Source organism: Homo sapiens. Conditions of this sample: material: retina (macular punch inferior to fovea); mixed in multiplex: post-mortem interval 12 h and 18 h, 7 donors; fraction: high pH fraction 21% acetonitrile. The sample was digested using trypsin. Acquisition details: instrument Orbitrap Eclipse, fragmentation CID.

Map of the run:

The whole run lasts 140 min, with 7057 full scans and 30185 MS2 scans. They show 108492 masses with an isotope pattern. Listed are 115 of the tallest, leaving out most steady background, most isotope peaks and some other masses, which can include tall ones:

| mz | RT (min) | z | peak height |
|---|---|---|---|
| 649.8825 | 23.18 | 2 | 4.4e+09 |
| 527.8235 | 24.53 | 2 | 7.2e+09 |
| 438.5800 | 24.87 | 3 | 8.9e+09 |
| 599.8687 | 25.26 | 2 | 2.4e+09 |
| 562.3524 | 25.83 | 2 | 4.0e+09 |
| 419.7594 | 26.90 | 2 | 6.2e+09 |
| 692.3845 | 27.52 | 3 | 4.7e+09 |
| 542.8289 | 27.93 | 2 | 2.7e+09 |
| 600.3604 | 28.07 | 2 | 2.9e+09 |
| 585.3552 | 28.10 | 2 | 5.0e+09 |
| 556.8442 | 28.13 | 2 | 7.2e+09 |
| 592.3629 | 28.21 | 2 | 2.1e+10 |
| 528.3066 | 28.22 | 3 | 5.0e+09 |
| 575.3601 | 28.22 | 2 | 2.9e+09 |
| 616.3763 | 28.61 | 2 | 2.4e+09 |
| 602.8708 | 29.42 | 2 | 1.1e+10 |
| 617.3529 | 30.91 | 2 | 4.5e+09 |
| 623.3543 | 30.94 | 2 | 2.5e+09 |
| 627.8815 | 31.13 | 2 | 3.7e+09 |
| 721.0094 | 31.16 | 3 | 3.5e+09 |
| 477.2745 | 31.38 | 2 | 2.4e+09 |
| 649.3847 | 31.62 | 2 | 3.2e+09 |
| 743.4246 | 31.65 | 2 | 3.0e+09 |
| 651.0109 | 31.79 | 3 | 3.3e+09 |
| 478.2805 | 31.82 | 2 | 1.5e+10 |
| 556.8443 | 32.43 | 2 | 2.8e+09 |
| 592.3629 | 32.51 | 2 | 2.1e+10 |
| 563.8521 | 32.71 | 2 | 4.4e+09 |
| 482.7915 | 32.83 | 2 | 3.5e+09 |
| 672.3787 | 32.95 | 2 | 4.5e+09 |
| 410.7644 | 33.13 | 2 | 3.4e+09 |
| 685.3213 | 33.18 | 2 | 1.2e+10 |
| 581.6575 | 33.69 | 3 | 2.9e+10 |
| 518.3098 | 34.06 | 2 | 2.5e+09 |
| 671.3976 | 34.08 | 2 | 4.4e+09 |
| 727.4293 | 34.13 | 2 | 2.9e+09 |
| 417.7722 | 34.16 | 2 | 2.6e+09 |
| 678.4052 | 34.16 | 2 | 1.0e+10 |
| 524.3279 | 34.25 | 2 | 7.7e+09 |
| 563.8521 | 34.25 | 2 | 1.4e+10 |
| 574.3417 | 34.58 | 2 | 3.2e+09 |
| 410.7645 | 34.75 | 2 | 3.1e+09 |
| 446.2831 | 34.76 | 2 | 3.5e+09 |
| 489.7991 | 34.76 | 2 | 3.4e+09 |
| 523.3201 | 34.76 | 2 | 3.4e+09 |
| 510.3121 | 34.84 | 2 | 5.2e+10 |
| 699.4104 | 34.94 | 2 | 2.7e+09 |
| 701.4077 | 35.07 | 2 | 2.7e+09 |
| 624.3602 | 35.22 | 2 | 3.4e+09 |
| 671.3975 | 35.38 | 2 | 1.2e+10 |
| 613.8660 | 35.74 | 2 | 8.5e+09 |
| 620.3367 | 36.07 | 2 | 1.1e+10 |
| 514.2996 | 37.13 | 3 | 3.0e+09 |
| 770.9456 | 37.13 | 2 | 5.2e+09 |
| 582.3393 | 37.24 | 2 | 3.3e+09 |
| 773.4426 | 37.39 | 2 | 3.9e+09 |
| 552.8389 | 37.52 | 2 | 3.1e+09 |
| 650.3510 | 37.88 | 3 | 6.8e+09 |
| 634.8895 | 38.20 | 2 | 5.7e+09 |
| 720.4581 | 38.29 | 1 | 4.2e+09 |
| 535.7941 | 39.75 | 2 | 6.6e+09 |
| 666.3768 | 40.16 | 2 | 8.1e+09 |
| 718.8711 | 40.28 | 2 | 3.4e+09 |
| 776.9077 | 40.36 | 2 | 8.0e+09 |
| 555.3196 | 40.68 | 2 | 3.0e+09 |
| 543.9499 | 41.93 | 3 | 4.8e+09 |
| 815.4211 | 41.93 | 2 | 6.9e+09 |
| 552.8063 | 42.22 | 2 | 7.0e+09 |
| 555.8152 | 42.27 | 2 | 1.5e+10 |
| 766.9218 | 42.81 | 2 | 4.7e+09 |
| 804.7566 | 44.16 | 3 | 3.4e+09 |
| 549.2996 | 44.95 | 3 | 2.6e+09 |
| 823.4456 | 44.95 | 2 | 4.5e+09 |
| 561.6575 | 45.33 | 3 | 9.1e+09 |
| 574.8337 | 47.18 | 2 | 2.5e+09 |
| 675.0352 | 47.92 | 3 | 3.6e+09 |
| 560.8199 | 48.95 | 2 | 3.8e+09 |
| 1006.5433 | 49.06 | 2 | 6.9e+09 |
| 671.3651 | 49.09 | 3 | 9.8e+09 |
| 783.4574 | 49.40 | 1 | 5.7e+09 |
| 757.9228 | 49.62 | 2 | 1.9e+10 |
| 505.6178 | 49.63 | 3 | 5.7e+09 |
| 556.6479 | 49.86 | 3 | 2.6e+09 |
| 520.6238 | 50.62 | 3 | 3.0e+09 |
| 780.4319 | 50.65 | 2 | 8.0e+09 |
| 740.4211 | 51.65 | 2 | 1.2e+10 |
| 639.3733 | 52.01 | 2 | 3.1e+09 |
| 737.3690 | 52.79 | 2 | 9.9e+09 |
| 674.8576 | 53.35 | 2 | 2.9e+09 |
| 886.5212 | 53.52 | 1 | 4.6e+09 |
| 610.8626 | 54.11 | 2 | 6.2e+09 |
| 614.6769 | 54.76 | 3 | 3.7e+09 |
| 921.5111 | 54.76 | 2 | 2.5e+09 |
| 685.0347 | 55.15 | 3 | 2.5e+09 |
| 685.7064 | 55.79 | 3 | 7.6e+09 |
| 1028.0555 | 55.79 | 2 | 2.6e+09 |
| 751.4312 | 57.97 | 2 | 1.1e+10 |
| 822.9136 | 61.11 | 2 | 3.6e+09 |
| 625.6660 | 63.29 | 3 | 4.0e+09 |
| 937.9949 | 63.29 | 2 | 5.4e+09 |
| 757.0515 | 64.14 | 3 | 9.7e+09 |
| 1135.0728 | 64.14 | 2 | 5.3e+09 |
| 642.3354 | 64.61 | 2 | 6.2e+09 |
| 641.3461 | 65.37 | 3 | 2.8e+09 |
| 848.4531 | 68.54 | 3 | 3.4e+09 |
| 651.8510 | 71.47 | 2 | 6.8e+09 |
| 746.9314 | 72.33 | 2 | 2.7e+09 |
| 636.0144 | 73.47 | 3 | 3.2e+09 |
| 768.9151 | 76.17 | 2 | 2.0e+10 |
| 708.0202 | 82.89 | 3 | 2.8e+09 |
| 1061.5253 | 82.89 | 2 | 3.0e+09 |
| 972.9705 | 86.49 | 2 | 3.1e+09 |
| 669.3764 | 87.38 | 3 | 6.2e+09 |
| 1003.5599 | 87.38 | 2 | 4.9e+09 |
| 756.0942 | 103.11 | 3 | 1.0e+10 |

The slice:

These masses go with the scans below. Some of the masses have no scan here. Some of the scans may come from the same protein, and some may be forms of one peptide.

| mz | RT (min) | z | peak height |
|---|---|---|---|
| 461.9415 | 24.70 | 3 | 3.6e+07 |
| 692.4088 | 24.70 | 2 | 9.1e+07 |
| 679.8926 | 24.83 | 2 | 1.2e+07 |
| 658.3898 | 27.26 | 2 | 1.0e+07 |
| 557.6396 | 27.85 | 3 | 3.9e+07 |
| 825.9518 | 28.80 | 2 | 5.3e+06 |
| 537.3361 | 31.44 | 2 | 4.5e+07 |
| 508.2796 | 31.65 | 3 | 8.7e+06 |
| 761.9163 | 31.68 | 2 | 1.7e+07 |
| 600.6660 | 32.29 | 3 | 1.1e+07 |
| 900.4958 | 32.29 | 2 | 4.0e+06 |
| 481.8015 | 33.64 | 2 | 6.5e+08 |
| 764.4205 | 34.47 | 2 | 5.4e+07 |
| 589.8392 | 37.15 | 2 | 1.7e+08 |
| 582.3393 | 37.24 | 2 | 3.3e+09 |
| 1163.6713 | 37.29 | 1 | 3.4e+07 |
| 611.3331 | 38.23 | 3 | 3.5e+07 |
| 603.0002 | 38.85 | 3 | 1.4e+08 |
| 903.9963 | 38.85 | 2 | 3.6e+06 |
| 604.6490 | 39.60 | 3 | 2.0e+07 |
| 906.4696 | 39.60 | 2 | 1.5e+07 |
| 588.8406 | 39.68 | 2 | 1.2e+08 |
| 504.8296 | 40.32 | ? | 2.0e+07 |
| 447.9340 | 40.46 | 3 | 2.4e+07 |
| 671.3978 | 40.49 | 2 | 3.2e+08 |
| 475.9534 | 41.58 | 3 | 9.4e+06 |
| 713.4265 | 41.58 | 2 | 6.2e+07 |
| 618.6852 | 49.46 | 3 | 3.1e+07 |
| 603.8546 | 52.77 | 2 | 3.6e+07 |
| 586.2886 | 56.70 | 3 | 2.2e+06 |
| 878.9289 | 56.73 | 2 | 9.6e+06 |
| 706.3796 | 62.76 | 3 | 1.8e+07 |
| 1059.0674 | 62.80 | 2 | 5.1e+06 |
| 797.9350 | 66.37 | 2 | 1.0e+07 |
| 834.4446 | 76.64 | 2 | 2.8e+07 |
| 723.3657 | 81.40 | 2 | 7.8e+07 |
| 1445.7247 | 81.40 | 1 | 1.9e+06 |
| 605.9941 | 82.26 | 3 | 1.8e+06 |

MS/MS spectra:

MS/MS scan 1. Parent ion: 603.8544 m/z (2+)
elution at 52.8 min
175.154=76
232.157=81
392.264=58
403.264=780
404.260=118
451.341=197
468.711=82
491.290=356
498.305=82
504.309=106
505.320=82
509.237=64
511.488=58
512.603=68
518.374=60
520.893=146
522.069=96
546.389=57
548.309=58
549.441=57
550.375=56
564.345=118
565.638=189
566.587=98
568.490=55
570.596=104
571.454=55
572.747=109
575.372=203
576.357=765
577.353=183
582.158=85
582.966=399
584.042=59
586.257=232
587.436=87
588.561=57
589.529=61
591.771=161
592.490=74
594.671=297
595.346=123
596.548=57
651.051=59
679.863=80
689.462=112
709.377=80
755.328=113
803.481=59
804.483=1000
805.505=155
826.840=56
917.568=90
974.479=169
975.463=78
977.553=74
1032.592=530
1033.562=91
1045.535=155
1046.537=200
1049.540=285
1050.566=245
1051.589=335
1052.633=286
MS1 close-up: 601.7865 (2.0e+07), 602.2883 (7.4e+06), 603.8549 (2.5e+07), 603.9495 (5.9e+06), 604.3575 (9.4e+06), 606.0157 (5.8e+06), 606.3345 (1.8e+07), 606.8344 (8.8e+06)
ID: [TMTpro]-SLALDIDR
ID confidence: 99%
Close rivals: none in contention
Source protein: BET1-like protein (BET1L, Q9NYM9)
Interpreted peaks: 505.320: b2, 576.357: b3, 577.353: b3 iso1, 595.346: prec-NH3++, 689.462: b4, 804.483: b5, 917.568: b6, 1032.592: b7

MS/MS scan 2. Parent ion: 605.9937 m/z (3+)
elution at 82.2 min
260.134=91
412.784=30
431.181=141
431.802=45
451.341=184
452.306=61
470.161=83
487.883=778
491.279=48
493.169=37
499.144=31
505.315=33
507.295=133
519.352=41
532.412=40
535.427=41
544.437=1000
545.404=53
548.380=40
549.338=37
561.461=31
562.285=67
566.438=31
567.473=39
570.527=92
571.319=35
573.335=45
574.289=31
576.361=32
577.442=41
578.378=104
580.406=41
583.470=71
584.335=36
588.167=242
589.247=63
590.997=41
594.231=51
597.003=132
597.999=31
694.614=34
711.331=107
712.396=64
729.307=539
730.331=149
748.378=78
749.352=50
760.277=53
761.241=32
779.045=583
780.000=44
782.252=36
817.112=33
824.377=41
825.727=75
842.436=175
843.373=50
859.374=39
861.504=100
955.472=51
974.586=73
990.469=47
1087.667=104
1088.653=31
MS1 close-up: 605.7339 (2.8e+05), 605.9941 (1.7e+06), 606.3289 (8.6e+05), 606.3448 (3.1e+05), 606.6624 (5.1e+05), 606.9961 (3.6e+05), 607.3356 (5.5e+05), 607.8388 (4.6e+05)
ID: [TMTpro]-SGLGELILPENEPGS
ID confidence: 75%
Close rivals: anything else, 25%
Source protein: Fumarate hydratase, mitochondrial (FH, P07954), if the peptide is right
Interpreted peaks: 729.307: y7, 824.377: y8-H2O, 861.504: b6, 955.472: y9, 974.586: b7, 1087.667: b8, 1088.653: b8 iso1

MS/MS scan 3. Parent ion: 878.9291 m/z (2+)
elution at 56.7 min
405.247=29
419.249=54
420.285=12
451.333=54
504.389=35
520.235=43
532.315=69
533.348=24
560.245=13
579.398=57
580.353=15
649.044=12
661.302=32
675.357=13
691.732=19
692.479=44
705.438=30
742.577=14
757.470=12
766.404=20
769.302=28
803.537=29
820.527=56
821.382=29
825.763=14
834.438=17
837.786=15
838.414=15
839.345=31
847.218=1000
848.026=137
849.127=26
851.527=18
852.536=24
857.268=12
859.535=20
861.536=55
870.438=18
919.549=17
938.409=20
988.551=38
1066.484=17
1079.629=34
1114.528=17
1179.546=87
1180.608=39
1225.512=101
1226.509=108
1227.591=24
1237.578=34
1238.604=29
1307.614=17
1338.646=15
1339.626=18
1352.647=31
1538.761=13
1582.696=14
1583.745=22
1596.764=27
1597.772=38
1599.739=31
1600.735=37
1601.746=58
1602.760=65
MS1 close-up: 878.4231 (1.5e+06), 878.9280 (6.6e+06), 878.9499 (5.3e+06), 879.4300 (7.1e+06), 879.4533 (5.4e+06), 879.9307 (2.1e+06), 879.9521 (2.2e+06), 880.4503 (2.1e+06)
ID: [TMTpro]-NIPQMSFDDTER
ID confidence: 90%
Close rivals: none in contention
Source protein: PITH domain-containing protein 1 (PITHD1, Q9GZP4)
Interpreted peaks: 419.249: b1, 520.235: y4, 661.302: y11-NH3++, 757.470: b4, 870.438: prec-NH3++, 1225.512: y10, 1226.509: y10 iso1, 1237.578: b8, 1338.646: y11, 1352.647: b9, 1582.696: b11

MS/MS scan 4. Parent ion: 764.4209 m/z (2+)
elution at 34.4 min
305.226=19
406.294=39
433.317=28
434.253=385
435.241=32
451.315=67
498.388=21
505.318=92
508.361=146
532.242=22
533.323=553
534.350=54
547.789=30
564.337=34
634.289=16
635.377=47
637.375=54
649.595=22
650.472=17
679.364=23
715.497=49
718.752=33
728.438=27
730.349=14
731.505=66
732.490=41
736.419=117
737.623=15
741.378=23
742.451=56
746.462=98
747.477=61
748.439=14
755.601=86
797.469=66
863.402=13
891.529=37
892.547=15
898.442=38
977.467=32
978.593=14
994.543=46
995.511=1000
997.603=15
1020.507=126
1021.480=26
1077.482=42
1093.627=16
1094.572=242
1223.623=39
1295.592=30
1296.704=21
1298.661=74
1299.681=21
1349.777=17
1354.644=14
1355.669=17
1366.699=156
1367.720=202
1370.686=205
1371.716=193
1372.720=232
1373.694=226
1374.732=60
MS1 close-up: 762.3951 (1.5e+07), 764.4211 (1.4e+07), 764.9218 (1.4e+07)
ID: [TMTpro]-EVPTC[Carbamidomethyl]EGK[TMTpro]
ID confidence: 99%
Close rivals: none in contention
Source protein: Isoform 2 of Synaptoporin (SYNPR, Q8TBG9-2) (or a close relative)
Interpreted peaks: 434.253: b1, 451.315: y1, 505.318: a2, 533.323: b2, 547.789: y7++, 637.375: y3, 898.442: y5, 977.467: y6-H2O, 995.511: y6, 1020.507: b6, 1077.482: b7, 1094.572: y7

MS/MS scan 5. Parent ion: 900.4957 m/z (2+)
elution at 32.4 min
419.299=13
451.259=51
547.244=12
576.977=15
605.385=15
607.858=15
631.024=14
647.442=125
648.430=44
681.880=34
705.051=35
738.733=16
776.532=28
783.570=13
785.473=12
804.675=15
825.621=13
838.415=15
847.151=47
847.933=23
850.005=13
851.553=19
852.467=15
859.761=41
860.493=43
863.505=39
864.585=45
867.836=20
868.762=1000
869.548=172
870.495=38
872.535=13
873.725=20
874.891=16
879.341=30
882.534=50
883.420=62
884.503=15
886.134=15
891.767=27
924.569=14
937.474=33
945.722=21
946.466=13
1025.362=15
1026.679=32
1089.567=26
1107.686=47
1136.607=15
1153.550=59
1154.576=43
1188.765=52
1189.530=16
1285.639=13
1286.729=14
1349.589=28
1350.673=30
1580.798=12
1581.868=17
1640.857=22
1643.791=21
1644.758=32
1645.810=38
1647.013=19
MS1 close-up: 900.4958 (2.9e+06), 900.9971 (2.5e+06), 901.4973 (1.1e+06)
ID: [TMTpro]-NQGSM[Oxidation]VSEPVK[TMTpro]
ID confidence: 90%
Close rivals: none in contention
Source protein: Microtubule-associated protein 6 (MAP6, Q96JE9)
Interpreted peaks: 647.442: y3, 937.474: b6, 1153.550: b8

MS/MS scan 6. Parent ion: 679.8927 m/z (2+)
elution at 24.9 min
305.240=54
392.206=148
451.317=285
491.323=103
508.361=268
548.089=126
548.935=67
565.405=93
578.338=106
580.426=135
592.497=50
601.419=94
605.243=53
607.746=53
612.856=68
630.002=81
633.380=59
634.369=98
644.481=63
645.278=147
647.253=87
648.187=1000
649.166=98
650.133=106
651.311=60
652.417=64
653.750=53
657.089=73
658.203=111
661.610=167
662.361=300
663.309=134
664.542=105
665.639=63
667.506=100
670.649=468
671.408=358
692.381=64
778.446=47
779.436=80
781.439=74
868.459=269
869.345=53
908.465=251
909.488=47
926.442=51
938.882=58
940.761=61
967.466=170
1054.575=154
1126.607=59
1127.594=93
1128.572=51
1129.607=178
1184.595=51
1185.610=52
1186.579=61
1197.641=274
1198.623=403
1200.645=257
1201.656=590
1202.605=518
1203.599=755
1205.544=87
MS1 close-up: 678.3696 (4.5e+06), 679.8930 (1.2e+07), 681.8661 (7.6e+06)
ID: [TMTpro]-SVSNTDK[TMTpro]
ID confidence: 90%
Close rivals: none in contention
Source protein: Putative PWWP domain-containing DNA repair factor 4 (PWWP4, A0A494C071)
Interpreted peaks: 451.317: y1, 491.323: b2, 578.338: b3, 692.381: b4, 781.439: y4, 868.459: y5, 908.465: b6

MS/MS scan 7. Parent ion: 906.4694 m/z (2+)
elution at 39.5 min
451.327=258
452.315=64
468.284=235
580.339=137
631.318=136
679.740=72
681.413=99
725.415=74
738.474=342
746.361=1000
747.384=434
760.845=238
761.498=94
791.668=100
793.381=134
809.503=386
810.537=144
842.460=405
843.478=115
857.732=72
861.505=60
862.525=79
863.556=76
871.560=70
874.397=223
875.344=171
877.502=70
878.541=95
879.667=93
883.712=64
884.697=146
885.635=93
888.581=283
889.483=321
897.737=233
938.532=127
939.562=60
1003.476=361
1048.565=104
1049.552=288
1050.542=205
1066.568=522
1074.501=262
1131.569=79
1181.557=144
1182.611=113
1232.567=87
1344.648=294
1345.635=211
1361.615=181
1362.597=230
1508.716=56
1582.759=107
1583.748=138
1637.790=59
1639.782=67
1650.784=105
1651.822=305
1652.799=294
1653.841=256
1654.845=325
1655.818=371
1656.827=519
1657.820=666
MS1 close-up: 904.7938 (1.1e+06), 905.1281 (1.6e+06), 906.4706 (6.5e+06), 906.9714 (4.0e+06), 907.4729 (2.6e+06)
ID: [TMTpro]-YYDQEAGTEK[TMTpro]
ID confidence: 99%
Close rivals: none in contention
Source protein: Formin-1 (FMN1, Q68DA7)
Interpreted peaks: 451.327: y1, 468.284: b1, 631.318: b2, 681.413: y3, 746.361: b3, 874.397: b4, 938.532: y6, 1003.476: b5, 1048.565: y7-H2O, 1049.552: y7-NH3, 1050.542: y7-NH3 iso1, 1066.568: y7, 1074.501: b6, 1131.569: b7, 1181.557: y8, 1232.567: b8, 1344.648: y9, 1345.635: y9 iso1, 1361.615: b9, 1362.597: b9 iso1

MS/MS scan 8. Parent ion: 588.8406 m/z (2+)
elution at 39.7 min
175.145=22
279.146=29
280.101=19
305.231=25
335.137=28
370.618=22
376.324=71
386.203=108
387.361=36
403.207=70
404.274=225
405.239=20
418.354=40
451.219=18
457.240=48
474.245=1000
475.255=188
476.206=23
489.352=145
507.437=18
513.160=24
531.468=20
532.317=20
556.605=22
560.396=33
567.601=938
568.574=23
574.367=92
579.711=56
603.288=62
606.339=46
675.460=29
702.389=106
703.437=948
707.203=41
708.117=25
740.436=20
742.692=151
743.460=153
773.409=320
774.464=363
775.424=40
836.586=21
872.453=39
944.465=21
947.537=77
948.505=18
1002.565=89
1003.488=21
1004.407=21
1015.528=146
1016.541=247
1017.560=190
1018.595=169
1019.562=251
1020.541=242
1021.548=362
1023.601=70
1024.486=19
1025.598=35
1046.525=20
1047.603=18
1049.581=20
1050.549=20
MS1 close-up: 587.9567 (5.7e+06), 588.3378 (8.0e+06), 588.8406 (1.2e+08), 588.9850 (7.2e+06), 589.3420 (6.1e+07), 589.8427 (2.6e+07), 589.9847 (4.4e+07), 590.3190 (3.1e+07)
ID: [TMTpro]-VAVEAPMR
ID confidence: 99%
Close rivals: none in contention
Source protein: Reticulon-4 (RTN4, Q9NQC3)
Interpreted peaks: 403.207: y3, 404.274: b1, 457.240: y4-NH3, 474.245: y4, 475.255: y4 iso1, 574.367: b3, 603.288: y5, 703.437: b4, 773.409: y7, 774.464: b5, 1002.565: b7

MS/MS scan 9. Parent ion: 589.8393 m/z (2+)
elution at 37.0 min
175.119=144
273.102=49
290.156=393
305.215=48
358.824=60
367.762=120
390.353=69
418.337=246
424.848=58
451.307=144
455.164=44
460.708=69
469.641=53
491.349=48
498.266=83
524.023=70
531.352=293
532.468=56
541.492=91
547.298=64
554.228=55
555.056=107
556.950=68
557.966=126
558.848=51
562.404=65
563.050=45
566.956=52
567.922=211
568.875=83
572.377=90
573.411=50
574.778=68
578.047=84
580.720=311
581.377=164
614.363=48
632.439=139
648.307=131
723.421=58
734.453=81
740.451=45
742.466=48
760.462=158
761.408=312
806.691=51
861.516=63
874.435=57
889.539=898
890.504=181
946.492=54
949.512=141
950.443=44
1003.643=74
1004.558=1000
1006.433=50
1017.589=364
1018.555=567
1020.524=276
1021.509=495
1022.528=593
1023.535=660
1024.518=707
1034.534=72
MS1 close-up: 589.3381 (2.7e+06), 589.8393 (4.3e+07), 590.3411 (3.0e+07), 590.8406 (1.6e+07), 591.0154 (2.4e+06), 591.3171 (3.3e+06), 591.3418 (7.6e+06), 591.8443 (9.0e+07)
ID: [TMTpro]-LLTQEN[Deamidated]R
ID confidence: 99%
Close rivals: none in contention
Source protein: Glycogen debranching enzyme (AGL, P35573)
Interpreted peaks: 175.119: y1, 290.156: y2, 305.215: intact tag, 632.439: b3, 648.307: y5, 742.466: b4-H2O, 760.462: b4, 761.408: y6, 889.539: b5, 1004.558: b6

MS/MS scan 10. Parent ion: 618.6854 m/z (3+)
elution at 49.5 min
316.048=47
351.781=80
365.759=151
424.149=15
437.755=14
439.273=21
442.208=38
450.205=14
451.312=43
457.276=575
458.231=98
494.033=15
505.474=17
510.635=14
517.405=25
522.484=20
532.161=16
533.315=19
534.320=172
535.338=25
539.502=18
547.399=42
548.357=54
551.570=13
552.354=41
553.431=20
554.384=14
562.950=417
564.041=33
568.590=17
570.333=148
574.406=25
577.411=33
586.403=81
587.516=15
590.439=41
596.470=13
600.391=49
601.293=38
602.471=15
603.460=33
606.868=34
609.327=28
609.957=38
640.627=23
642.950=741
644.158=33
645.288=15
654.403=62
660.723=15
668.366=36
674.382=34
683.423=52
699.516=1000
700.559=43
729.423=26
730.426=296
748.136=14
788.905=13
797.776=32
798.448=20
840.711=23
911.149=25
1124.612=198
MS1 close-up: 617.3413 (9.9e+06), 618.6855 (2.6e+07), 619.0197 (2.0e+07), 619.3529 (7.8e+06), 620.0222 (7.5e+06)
ID: [TMTpro]-TQPVPESQLLPGQR
ID confidence: 90%
Close rivals: none in contention
Source protein: a variant or close relative of Tyrosine-protein kinase Lyn (LYN, P07948)
Interpreted peaks: 534.320: b2, 570.333: y5, 683.423: y6, 730.426: b4, 1124.612: y10

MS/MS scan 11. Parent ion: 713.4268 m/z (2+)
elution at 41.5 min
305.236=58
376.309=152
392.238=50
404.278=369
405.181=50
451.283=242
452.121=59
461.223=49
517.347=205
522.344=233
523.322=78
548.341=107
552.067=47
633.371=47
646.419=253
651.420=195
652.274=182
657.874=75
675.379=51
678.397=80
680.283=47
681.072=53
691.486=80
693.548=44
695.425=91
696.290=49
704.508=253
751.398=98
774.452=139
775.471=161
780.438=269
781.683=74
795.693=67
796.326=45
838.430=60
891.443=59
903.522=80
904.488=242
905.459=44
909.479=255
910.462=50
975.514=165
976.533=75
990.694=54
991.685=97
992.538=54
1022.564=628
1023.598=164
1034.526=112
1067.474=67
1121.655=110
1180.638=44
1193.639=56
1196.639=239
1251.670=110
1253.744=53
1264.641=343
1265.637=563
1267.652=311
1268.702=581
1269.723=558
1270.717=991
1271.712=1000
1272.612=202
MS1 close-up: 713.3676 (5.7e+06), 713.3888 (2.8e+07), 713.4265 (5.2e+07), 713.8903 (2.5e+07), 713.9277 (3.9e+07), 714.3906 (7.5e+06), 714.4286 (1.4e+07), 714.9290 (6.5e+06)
ID: [TMTpro]-VIEEEAK[TMTpro]
ID confidence: 99%
Close rivals: none in contention
Source protein: Cone cGMP-specific 3',5'-cyclic phosphodiesterase subunit alpha' (PDE6C, P51160)
Interpreted peaks: 404.278: b1, 517.347: b2, 522.344: y2, 633.371: y3-H2O, 646.419: b3, 651.420: y3, 775.471: b4, 780.438: y4, 891.443: y5-H2O, 904.488: b5, 909.479: y5, 975.514: b6, 976.533: b6 iso1, 1022.564: y6
Another precursor seems to contribute: [TMTpro]-SMEVSTQLAR (2+, m/z 713.39): 675.379: y6, 751.398: b4, 774.452: y7, 838.430: b5, 1034.526: y9

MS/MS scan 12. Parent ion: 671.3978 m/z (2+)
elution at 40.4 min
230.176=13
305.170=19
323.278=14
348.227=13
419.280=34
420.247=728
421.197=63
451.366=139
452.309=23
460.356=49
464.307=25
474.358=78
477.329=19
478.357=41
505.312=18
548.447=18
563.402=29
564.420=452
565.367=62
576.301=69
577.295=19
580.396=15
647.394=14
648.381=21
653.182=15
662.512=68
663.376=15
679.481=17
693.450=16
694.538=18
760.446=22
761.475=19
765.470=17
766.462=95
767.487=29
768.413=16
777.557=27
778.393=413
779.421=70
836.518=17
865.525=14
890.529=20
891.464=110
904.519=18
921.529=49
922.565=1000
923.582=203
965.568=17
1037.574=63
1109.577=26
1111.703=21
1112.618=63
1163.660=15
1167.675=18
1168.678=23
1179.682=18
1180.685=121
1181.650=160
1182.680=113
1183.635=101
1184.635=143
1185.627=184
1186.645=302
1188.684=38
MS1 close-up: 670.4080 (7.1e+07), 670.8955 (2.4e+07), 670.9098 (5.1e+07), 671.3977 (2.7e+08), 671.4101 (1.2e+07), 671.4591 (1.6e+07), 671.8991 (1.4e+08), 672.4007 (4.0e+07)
ID: [TMTpro]-N[Deamidated]GVSDIK[TMTpro]
ID confidence: 99%
Close rivals: none in contention
Source protein: cAMP-dependent protein kinase catalytic subunit beta (PRKACB, P22694)
Interpreted peaks: 420.247: b1, 564.420: y2, 663.376: b4, 766.462: y4, 778.393: b5, 865.525: y5, 891.464: b6, 904.519: y6-H2O, 922.565: y6, 923.582: y6 iso1

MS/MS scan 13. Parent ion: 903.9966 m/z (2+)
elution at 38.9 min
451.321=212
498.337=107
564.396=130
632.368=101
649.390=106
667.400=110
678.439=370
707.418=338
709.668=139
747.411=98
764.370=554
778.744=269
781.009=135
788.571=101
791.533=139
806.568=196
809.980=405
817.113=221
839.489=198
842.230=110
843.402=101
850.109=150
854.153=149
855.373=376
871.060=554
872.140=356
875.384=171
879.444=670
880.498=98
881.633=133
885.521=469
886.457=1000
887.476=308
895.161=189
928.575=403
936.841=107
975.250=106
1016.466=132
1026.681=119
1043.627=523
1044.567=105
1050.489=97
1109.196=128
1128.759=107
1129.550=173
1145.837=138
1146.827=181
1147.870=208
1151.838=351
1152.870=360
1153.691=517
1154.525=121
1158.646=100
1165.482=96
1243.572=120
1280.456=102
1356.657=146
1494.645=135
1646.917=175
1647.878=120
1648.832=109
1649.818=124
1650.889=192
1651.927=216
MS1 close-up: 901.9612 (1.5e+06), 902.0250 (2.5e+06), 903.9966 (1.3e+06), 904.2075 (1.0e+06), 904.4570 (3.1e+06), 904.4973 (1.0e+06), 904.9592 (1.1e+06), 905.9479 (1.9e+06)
ID: [TMTpro]-TENN[Deamidated]DHINLK[TMTpro]
ID confidence: 99%
Close rivals: none in contention
Source protein: Small ubiquitin-related modifier 2 (SUMO2, P61956)
Interpreted peaks: 451.321: y1, 564.396: y2, 678.439: y3, 764.370: b4, 791.533: y4, 928.575: y5, 1016.466: b6, 1043.627: y6, 1129.550: b7, 1158.646: y7, 1243.572: b8, 1356.657: b9

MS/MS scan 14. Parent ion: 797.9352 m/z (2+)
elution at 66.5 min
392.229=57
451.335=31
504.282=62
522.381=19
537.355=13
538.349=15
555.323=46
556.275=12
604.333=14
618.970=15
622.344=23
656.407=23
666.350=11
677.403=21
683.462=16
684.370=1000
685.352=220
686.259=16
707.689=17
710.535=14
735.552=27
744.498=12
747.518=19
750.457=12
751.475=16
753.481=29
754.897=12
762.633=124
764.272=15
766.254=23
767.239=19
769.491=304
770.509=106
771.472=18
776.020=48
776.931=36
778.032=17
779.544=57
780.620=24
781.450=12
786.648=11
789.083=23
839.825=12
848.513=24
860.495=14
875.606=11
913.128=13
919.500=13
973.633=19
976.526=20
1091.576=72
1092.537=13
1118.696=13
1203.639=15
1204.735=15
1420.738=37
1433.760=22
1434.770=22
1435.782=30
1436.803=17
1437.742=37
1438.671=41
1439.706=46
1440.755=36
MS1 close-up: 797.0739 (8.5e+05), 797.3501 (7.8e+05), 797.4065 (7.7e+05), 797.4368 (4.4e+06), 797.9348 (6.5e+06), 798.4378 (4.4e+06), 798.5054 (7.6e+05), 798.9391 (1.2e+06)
ID: [TMTpro]-STEILQDLTDR
ID confidence: 90%
Close rivals: none in contention
Source protein: Retinal-specific phospholipid-transporting ATPase ABCA4 (ABCA4, P78363)
Interpreted peaks: 504.282: y4, 604.333: b3-H2O, 622.344: b3, 848.513: b5, 1091.576: b7, 1203.639: y10, 1420.738: b10

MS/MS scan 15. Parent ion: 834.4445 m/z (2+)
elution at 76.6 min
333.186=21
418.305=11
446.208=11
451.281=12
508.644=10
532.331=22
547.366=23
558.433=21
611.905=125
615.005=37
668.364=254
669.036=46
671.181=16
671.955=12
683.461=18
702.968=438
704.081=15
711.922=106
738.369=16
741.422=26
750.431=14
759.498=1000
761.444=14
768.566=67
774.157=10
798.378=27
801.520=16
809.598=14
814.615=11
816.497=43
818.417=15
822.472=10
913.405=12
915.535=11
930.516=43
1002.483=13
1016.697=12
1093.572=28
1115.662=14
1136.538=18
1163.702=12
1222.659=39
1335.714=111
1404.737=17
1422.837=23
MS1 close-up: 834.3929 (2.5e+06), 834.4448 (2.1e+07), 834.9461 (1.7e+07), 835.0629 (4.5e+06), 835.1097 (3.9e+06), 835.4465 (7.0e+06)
ID: [TMTpro]-LNPATEYEISLN
ID confidence: 90%
Close rivals: none in contention
Source protein: Tenascin-R (TNR, Q92752)
Interpreted peaks: 333.186: y3, 418.305: b1, 532.331: b2, 738.369: y6, 930.516: b6, 1093.572: b7, 1136.538: y10, 1222.659: b8, 1335.714: b9, 1404.737: b10-H2O

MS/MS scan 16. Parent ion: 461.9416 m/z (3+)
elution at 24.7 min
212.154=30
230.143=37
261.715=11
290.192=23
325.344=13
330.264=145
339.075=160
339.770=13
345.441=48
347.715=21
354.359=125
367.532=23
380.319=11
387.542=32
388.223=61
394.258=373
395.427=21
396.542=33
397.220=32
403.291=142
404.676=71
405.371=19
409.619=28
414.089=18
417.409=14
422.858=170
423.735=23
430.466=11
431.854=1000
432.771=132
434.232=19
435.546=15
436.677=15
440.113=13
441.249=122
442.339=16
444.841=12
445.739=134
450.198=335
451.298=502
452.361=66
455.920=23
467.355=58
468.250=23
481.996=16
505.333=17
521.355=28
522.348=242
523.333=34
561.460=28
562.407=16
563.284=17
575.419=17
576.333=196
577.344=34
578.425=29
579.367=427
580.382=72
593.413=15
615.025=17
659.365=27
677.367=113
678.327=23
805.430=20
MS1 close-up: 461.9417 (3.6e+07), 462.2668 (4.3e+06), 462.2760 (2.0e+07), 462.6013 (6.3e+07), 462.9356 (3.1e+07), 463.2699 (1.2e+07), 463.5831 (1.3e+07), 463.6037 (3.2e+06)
ID: [TMTpro]-EAATQGAK[TMTpro]
ID confidence: 99%
Close rivals: none in contention
Source protein: Omega-amidase NIT2 (NIT2, Q9NQR4)
Interpreted peaks: 290.192: y3++, 451.298: y1, 455.920: prec-H2O+++, 505.333: y2-NH3, 522.348: y2, 576.333: b3, 577.344: b3 iso1, 579.367: y3, 659.365: b4-H2O, 677.367: b4, 805.430: b5

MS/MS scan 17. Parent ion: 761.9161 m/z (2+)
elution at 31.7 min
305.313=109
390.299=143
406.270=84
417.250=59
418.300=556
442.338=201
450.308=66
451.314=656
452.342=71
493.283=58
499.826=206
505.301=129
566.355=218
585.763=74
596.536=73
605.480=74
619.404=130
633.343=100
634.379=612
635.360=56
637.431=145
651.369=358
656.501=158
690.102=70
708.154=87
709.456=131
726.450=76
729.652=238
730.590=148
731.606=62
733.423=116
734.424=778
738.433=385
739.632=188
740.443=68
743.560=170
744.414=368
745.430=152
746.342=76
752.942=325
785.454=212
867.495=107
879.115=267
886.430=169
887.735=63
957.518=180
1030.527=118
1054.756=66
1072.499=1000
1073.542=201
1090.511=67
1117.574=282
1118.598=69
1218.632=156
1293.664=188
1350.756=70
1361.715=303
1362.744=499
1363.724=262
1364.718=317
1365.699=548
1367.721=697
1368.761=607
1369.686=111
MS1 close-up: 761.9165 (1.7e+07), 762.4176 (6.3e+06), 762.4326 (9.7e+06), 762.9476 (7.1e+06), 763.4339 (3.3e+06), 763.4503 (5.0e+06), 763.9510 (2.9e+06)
ID: [TMTpro]-TSYETADK[TMTpro]
ID confidence: 99%
Close rivals: none in contention
Source protein: Calpain-7 (CAPN7, Q9Y6W3)
Interpreted peaks: 406.270: b1, 451.314: y1, 493.283: b2, 566.355: y2, 738.433: y4, 867.495: y5, 886.430: b5, 957.518: b6, 1030.527: y6, 1072.499: b7, 1117.574: y7

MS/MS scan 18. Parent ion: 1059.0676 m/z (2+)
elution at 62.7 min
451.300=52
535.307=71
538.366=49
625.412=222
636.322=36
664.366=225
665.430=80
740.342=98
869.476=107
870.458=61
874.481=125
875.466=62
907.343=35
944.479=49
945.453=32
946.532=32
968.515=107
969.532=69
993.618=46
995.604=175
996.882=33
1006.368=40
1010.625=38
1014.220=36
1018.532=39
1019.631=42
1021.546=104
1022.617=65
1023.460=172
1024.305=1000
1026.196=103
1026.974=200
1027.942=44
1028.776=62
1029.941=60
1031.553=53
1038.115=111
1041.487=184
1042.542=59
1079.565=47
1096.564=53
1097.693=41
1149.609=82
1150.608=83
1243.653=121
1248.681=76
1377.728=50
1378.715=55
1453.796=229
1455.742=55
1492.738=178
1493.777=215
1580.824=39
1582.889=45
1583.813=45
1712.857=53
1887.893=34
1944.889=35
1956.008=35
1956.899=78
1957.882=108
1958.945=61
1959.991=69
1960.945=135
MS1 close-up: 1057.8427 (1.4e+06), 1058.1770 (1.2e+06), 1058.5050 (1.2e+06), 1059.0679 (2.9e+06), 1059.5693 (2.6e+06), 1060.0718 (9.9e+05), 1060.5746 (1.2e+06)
ID: [TMTpro]-TEEPLFQVEDSSK[TMTpro]
ID confidence: 99%
Close rivals: none in contention
Source protein: Late secretory pathway protein AVL9 homolog (AVL9, Q8NBF6)
Interpreted peaks: 535.307: b2, 538.366: y2, 664.366: b3, 869.476: y5, 874.481: b5, 968.515: y6, 969.532: y6 iso1, 1021.546: b6, 1079.565: y7-NH3, 1096.564: y7, 1149.609: b7, 1150.608: b7 iso1, 1243.653: y8, 1248.681: b8, 1377.728: b9, 1378.715: b9 iso1, 1453.796: y10, 1492.738: b10, 1582.889: y11

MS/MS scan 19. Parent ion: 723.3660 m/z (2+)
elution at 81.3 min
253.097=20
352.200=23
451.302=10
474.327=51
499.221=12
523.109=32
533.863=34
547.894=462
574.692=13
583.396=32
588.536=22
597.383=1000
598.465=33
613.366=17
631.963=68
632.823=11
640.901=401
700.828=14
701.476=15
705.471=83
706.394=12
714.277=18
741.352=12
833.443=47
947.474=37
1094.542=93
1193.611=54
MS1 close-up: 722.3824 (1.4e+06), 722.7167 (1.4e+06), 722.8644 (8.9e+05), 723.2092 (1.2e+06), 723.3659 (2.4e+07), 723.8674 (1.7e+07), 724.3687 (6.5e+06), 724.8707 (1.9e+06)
ID: [TMTpro]-DADVQNFVSF
ID confidence: 90%
Close rivals: none in contention
Source protein: Enoyl-CoA delta isomerase 1, mitochondrial (ECI1, P42126)
Interpreted peaks: 741.352: y6, 833.443: b5, 947.474: b6, 1094.542: b7, 1193.611: b8

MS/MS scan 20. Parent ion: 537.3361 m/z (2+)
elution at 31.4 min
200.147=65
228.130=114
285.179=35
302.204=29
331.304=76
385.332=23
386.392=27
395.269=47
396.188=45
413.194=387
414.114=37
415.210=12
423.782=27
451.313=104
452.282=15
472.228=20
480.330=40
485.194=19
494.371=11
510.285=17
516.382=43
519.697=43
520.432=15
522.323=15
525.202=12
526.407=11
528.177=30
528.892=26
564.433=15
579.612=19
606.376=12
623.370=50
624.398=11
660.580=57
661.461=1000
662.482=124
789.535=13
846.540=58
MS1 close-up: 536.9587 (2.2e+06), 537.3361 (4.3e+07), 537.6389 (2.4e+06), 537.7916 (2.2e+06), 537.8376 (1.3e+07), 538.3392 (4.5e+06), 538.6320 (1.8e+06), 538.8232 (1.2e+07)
ID: NLGQPIK[TMTpro]
ID confidence: 99%
Close rivals: none in contention
Source protein: Heat shock 70 kDa protein 4 (HSPA4, P34932)
Interpreted peaks: 200.147: a2, 228.130: b2, 395.269: y4++, 396.188: b4-NH3, 423.782: y5++, 451.313: y1, 480.330: y6++, 510.285: b5, 564.433: y2, 623.370: b6, 661.461: y3, 789.535: y4, 846.540: y5

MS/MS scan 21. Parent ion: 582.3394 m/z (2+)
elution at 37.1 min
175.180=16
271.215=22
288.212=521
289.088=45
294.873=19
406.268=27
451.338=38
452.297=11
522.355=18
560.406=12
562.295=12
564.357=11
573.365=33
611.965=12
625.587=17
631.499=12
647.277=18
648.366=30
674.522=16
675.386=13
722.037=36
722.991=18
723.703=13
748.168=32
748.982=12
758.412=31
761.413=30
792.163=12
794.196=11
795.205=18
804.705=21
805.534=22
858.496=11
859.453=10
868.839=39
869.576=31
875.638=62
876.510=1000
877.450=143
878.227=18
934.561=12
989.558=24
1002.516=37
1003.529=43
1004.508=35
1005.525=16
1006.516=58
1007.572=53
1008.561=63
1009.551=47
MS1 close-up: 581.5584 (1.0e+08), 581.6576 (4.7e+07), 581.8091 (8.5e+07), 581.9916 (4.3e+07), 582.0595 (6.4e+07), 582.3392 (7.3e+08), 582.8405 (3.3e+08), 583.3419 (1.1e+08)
ID: [TMTpro]-TGGGALDLR
ID confidence: 99%
Close rivals: none in contention
Source protein: Retinol-binding protein 3 (RBP3, P10745)
Interpreted peaks: 288.212: y2, 406.268: b1, 648.366: b5, 758.412: y8, 858.496: b7-H2O, 989.558: b8

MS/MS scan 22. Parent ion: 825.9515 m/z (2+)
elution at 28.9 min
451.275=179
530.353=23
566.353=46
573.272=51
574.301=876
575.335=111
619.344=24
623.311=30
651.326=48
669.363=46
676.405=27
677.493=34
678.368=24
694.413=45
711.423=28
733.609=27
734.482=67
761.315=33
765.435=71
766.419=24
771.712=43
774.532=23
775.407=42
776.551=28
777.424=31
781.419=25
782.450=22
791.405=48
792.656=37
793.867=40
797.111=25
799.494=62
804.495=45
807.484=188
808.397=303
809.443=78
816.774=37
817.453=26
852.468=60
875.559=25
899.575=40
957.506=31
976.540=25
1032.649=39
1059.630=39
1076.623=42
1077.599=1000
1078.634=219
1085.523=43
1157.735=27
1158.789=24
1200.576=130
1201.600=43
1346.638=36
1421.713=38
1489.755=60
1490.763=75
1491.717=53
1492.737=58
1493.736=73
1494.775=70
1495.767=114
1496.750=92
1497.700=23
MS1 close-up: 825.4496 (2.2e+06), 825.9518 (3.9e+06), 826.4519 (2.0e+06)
ID: [TMTpro]-PGDPQSAQDK[TMTpro]
ID confidence: 99%
Close rivals: none in contention
Source protein: Splicing factor 1 (SF1, Q15637)
Interpreted peaks: 566.353: y2, 574.301: b3, 676.405: y3-H2O, 694.413: y3, 765.435: y4, 781.419: b5-H2O, 817.453: prec-NH3++, 852.468: y5, 957.506: b7, 1077.599: y7, 1085.523: b8, 1200.576: b9

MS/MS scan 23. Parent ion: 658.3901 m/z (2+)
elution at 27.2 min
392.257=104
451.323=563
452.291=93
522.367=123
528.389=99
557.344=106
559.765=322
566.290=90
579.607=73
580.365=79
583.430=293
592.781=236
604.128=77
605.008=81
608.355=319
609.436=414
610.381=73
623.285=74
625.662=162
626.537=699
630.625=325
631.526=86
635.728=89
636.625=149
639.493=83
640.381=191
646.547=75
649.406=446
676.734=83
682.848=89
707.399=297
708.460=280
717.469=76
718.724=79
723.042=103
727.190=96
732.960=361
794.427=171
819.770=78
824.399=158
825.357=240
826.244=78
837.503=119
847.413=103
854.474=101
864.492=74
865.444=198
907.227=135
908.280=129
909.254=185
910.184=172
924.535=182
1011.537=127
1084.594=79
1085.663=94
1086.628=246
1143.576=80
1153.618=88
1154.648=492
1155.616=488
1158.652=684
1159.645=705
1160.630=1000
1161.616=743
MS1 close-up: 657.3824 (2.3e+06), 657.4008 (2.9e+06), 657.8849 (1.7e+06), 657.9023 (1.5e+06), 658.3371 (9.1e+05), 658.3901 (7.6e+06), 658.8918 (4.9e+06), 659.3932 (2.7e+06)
ID: [TMTpro]-SSEVSAK[TMTpro]
ID confidence: 99%
Close rivals: none in contention
Source protein: Tripeptidyl-peptidase 2 (TPP2, P29144)
Interpreted peaks: 392.257: b1, 451.323: y1, 522.367: y2, 707.399: b4, 708.460: y4, 794.427: b5, 837.503: y5, 865.444: b6, 924.535: y6

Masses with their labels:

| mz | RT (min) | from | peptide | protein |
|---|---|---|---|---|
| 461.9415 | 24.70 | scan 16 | [TMTpro]-EAATQGAK[TMTpro] | NIT2 |
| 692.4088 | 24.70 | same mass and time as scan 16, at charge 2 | [TMTpro]-EAATQGAK[TMTpro] | NIT2 |
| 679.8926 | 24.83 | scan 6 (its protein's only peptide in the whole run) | [TMTpro]-SVSNTDK[TMTpro] | PWWP4 (rests on one peptide) |
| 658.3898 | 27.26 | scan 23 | [TMTpro]-SSEVSAK[TMTpro] | TPP2 |
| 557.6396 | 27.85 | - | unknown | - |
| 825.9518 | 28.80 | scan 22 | [TMTpro]-PGDPQSAQDK[TMTpro] | SF1 |
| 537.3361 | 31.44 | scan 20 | NLGQPIK[TMTpro] | HSPA4 |
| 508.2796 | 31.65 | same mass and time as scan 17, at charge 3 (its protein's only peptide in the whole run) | [TMTpro]-TSYETADK[TMTpro] | CAPN7 (rests on one peptide) |
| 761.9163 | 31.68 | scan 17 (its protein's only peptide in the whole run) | [TMTpro]-TSYETADK[TMTpro] | CAPN7 (rests on one peptide) |
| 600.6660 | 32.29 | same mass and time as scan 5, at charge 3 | [TMTpro]-NQGSM[Oxidation]VSEPVK[TMTpro] | MAP6 |
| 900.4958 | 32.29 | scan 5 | [TMTpro]-NQGSM[Oxidation]VSEPVK[TMTpro] | MAP6 |
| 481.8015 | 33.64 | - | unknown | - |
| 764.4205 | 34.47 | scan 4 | [TMTpro]-EVPTC[Carbamidomethyl]EGK[TMTpro] | SYNPR (or a close relative) |
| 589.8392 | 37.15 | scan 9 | [TMTpro]-LLTQEN[Deamidated]R | AGL |
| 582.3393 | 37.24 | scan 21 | [TMTpro]-TGGGALDLR | RBP3 |
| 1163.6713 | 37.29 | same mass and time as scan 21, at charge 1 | [TMTpro]-TGGGALDLR | RBP3 |
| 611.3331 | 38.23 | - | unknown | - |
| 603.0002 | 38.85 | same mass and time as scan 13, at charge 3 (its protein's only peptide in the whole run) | [TMTpro]-TENN[Deamidated]DHINLK[TMTpro] | SUMO2 (rests on one peptide) |
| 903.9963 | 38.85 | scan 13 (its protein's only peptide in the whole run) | [TMTpro]-TENN[Deamidated]DHINLK[TMTpro] | SUMO2 (rests on one peptide) |
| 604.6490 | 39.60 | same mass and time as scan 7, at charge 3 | [TMTpro]-YYDQEAGTEK[TMTpro] | FMN1 |
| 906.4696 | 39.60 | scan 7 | [TMTpro]-YYDQEAGTEK[TMTpro] | FMN1 |
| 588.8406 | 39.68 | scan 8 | [TMTpro]-VAVEAPMR | RTN4 |
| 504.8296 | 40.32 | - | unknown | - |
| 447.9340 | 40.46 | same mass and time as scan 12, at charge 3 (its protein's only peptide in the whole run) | [TMTpro]-N[Deamidated]GVSDIK[TMTpro] | PRKACB (rests on one peptide) |
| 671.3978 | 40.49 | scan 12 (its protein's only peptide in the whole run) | [TMTpro]-N[Deamidated]GVSDIK[TMTpro] | PRKACB (rests on one peptide) |
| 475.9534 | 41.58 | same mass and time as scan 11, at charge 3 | [TMTpro]-VIEEEAK[TMTpro] | PDE6C |
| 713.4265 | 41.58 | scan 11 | [TMTpro]-VIEEEAK[TMTpro] | PDE6C |
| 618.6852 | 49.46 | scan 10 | [TMTpro]-TQPVPESQLLPGQR | a variant or close relative of LYN |
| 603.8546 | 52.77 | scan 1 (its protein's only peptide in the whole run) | [TMTpro]-SLALDIDR | BET1L (rests on one peptide) |
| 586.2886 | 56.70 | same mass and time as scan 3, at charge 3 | [TMTpro]-NIPQMSFDDTER | PITHD1 |
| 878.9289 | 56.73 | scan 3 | [TMTpro]-NIPQMSFDDTER | PITHD1 |
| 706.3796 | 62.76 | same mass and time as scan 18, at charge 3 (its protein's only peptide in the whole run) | [TMTpro]-TEEPLFQVEDSSK[TMTpro] | AVL9 (rests on one peptide) |
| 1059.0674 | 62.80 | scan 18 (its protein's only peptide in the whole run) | [TMTpro]-TEEPLFQVEDSSK[TMTpro] | AVL9 (rests on one peptide) |
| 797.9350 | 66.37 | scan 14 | [TMTpro]-STEILQDLTDR | ABCA4 |
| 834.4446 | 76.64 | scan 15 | [TMTpro]-LNPATEYEISLN | TNR |
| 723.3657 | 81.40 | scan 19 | [TMTpro]-DADVQNFVSF | ECI1 |
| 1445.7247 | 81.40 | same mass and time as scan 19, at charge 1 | [TMTpro]-DADVQNFVSF | ECI1 |
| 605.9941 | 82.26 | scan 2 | [TMTpro]-SGLGELILPENEPGS (uncertain) | FH, if the peptide is right |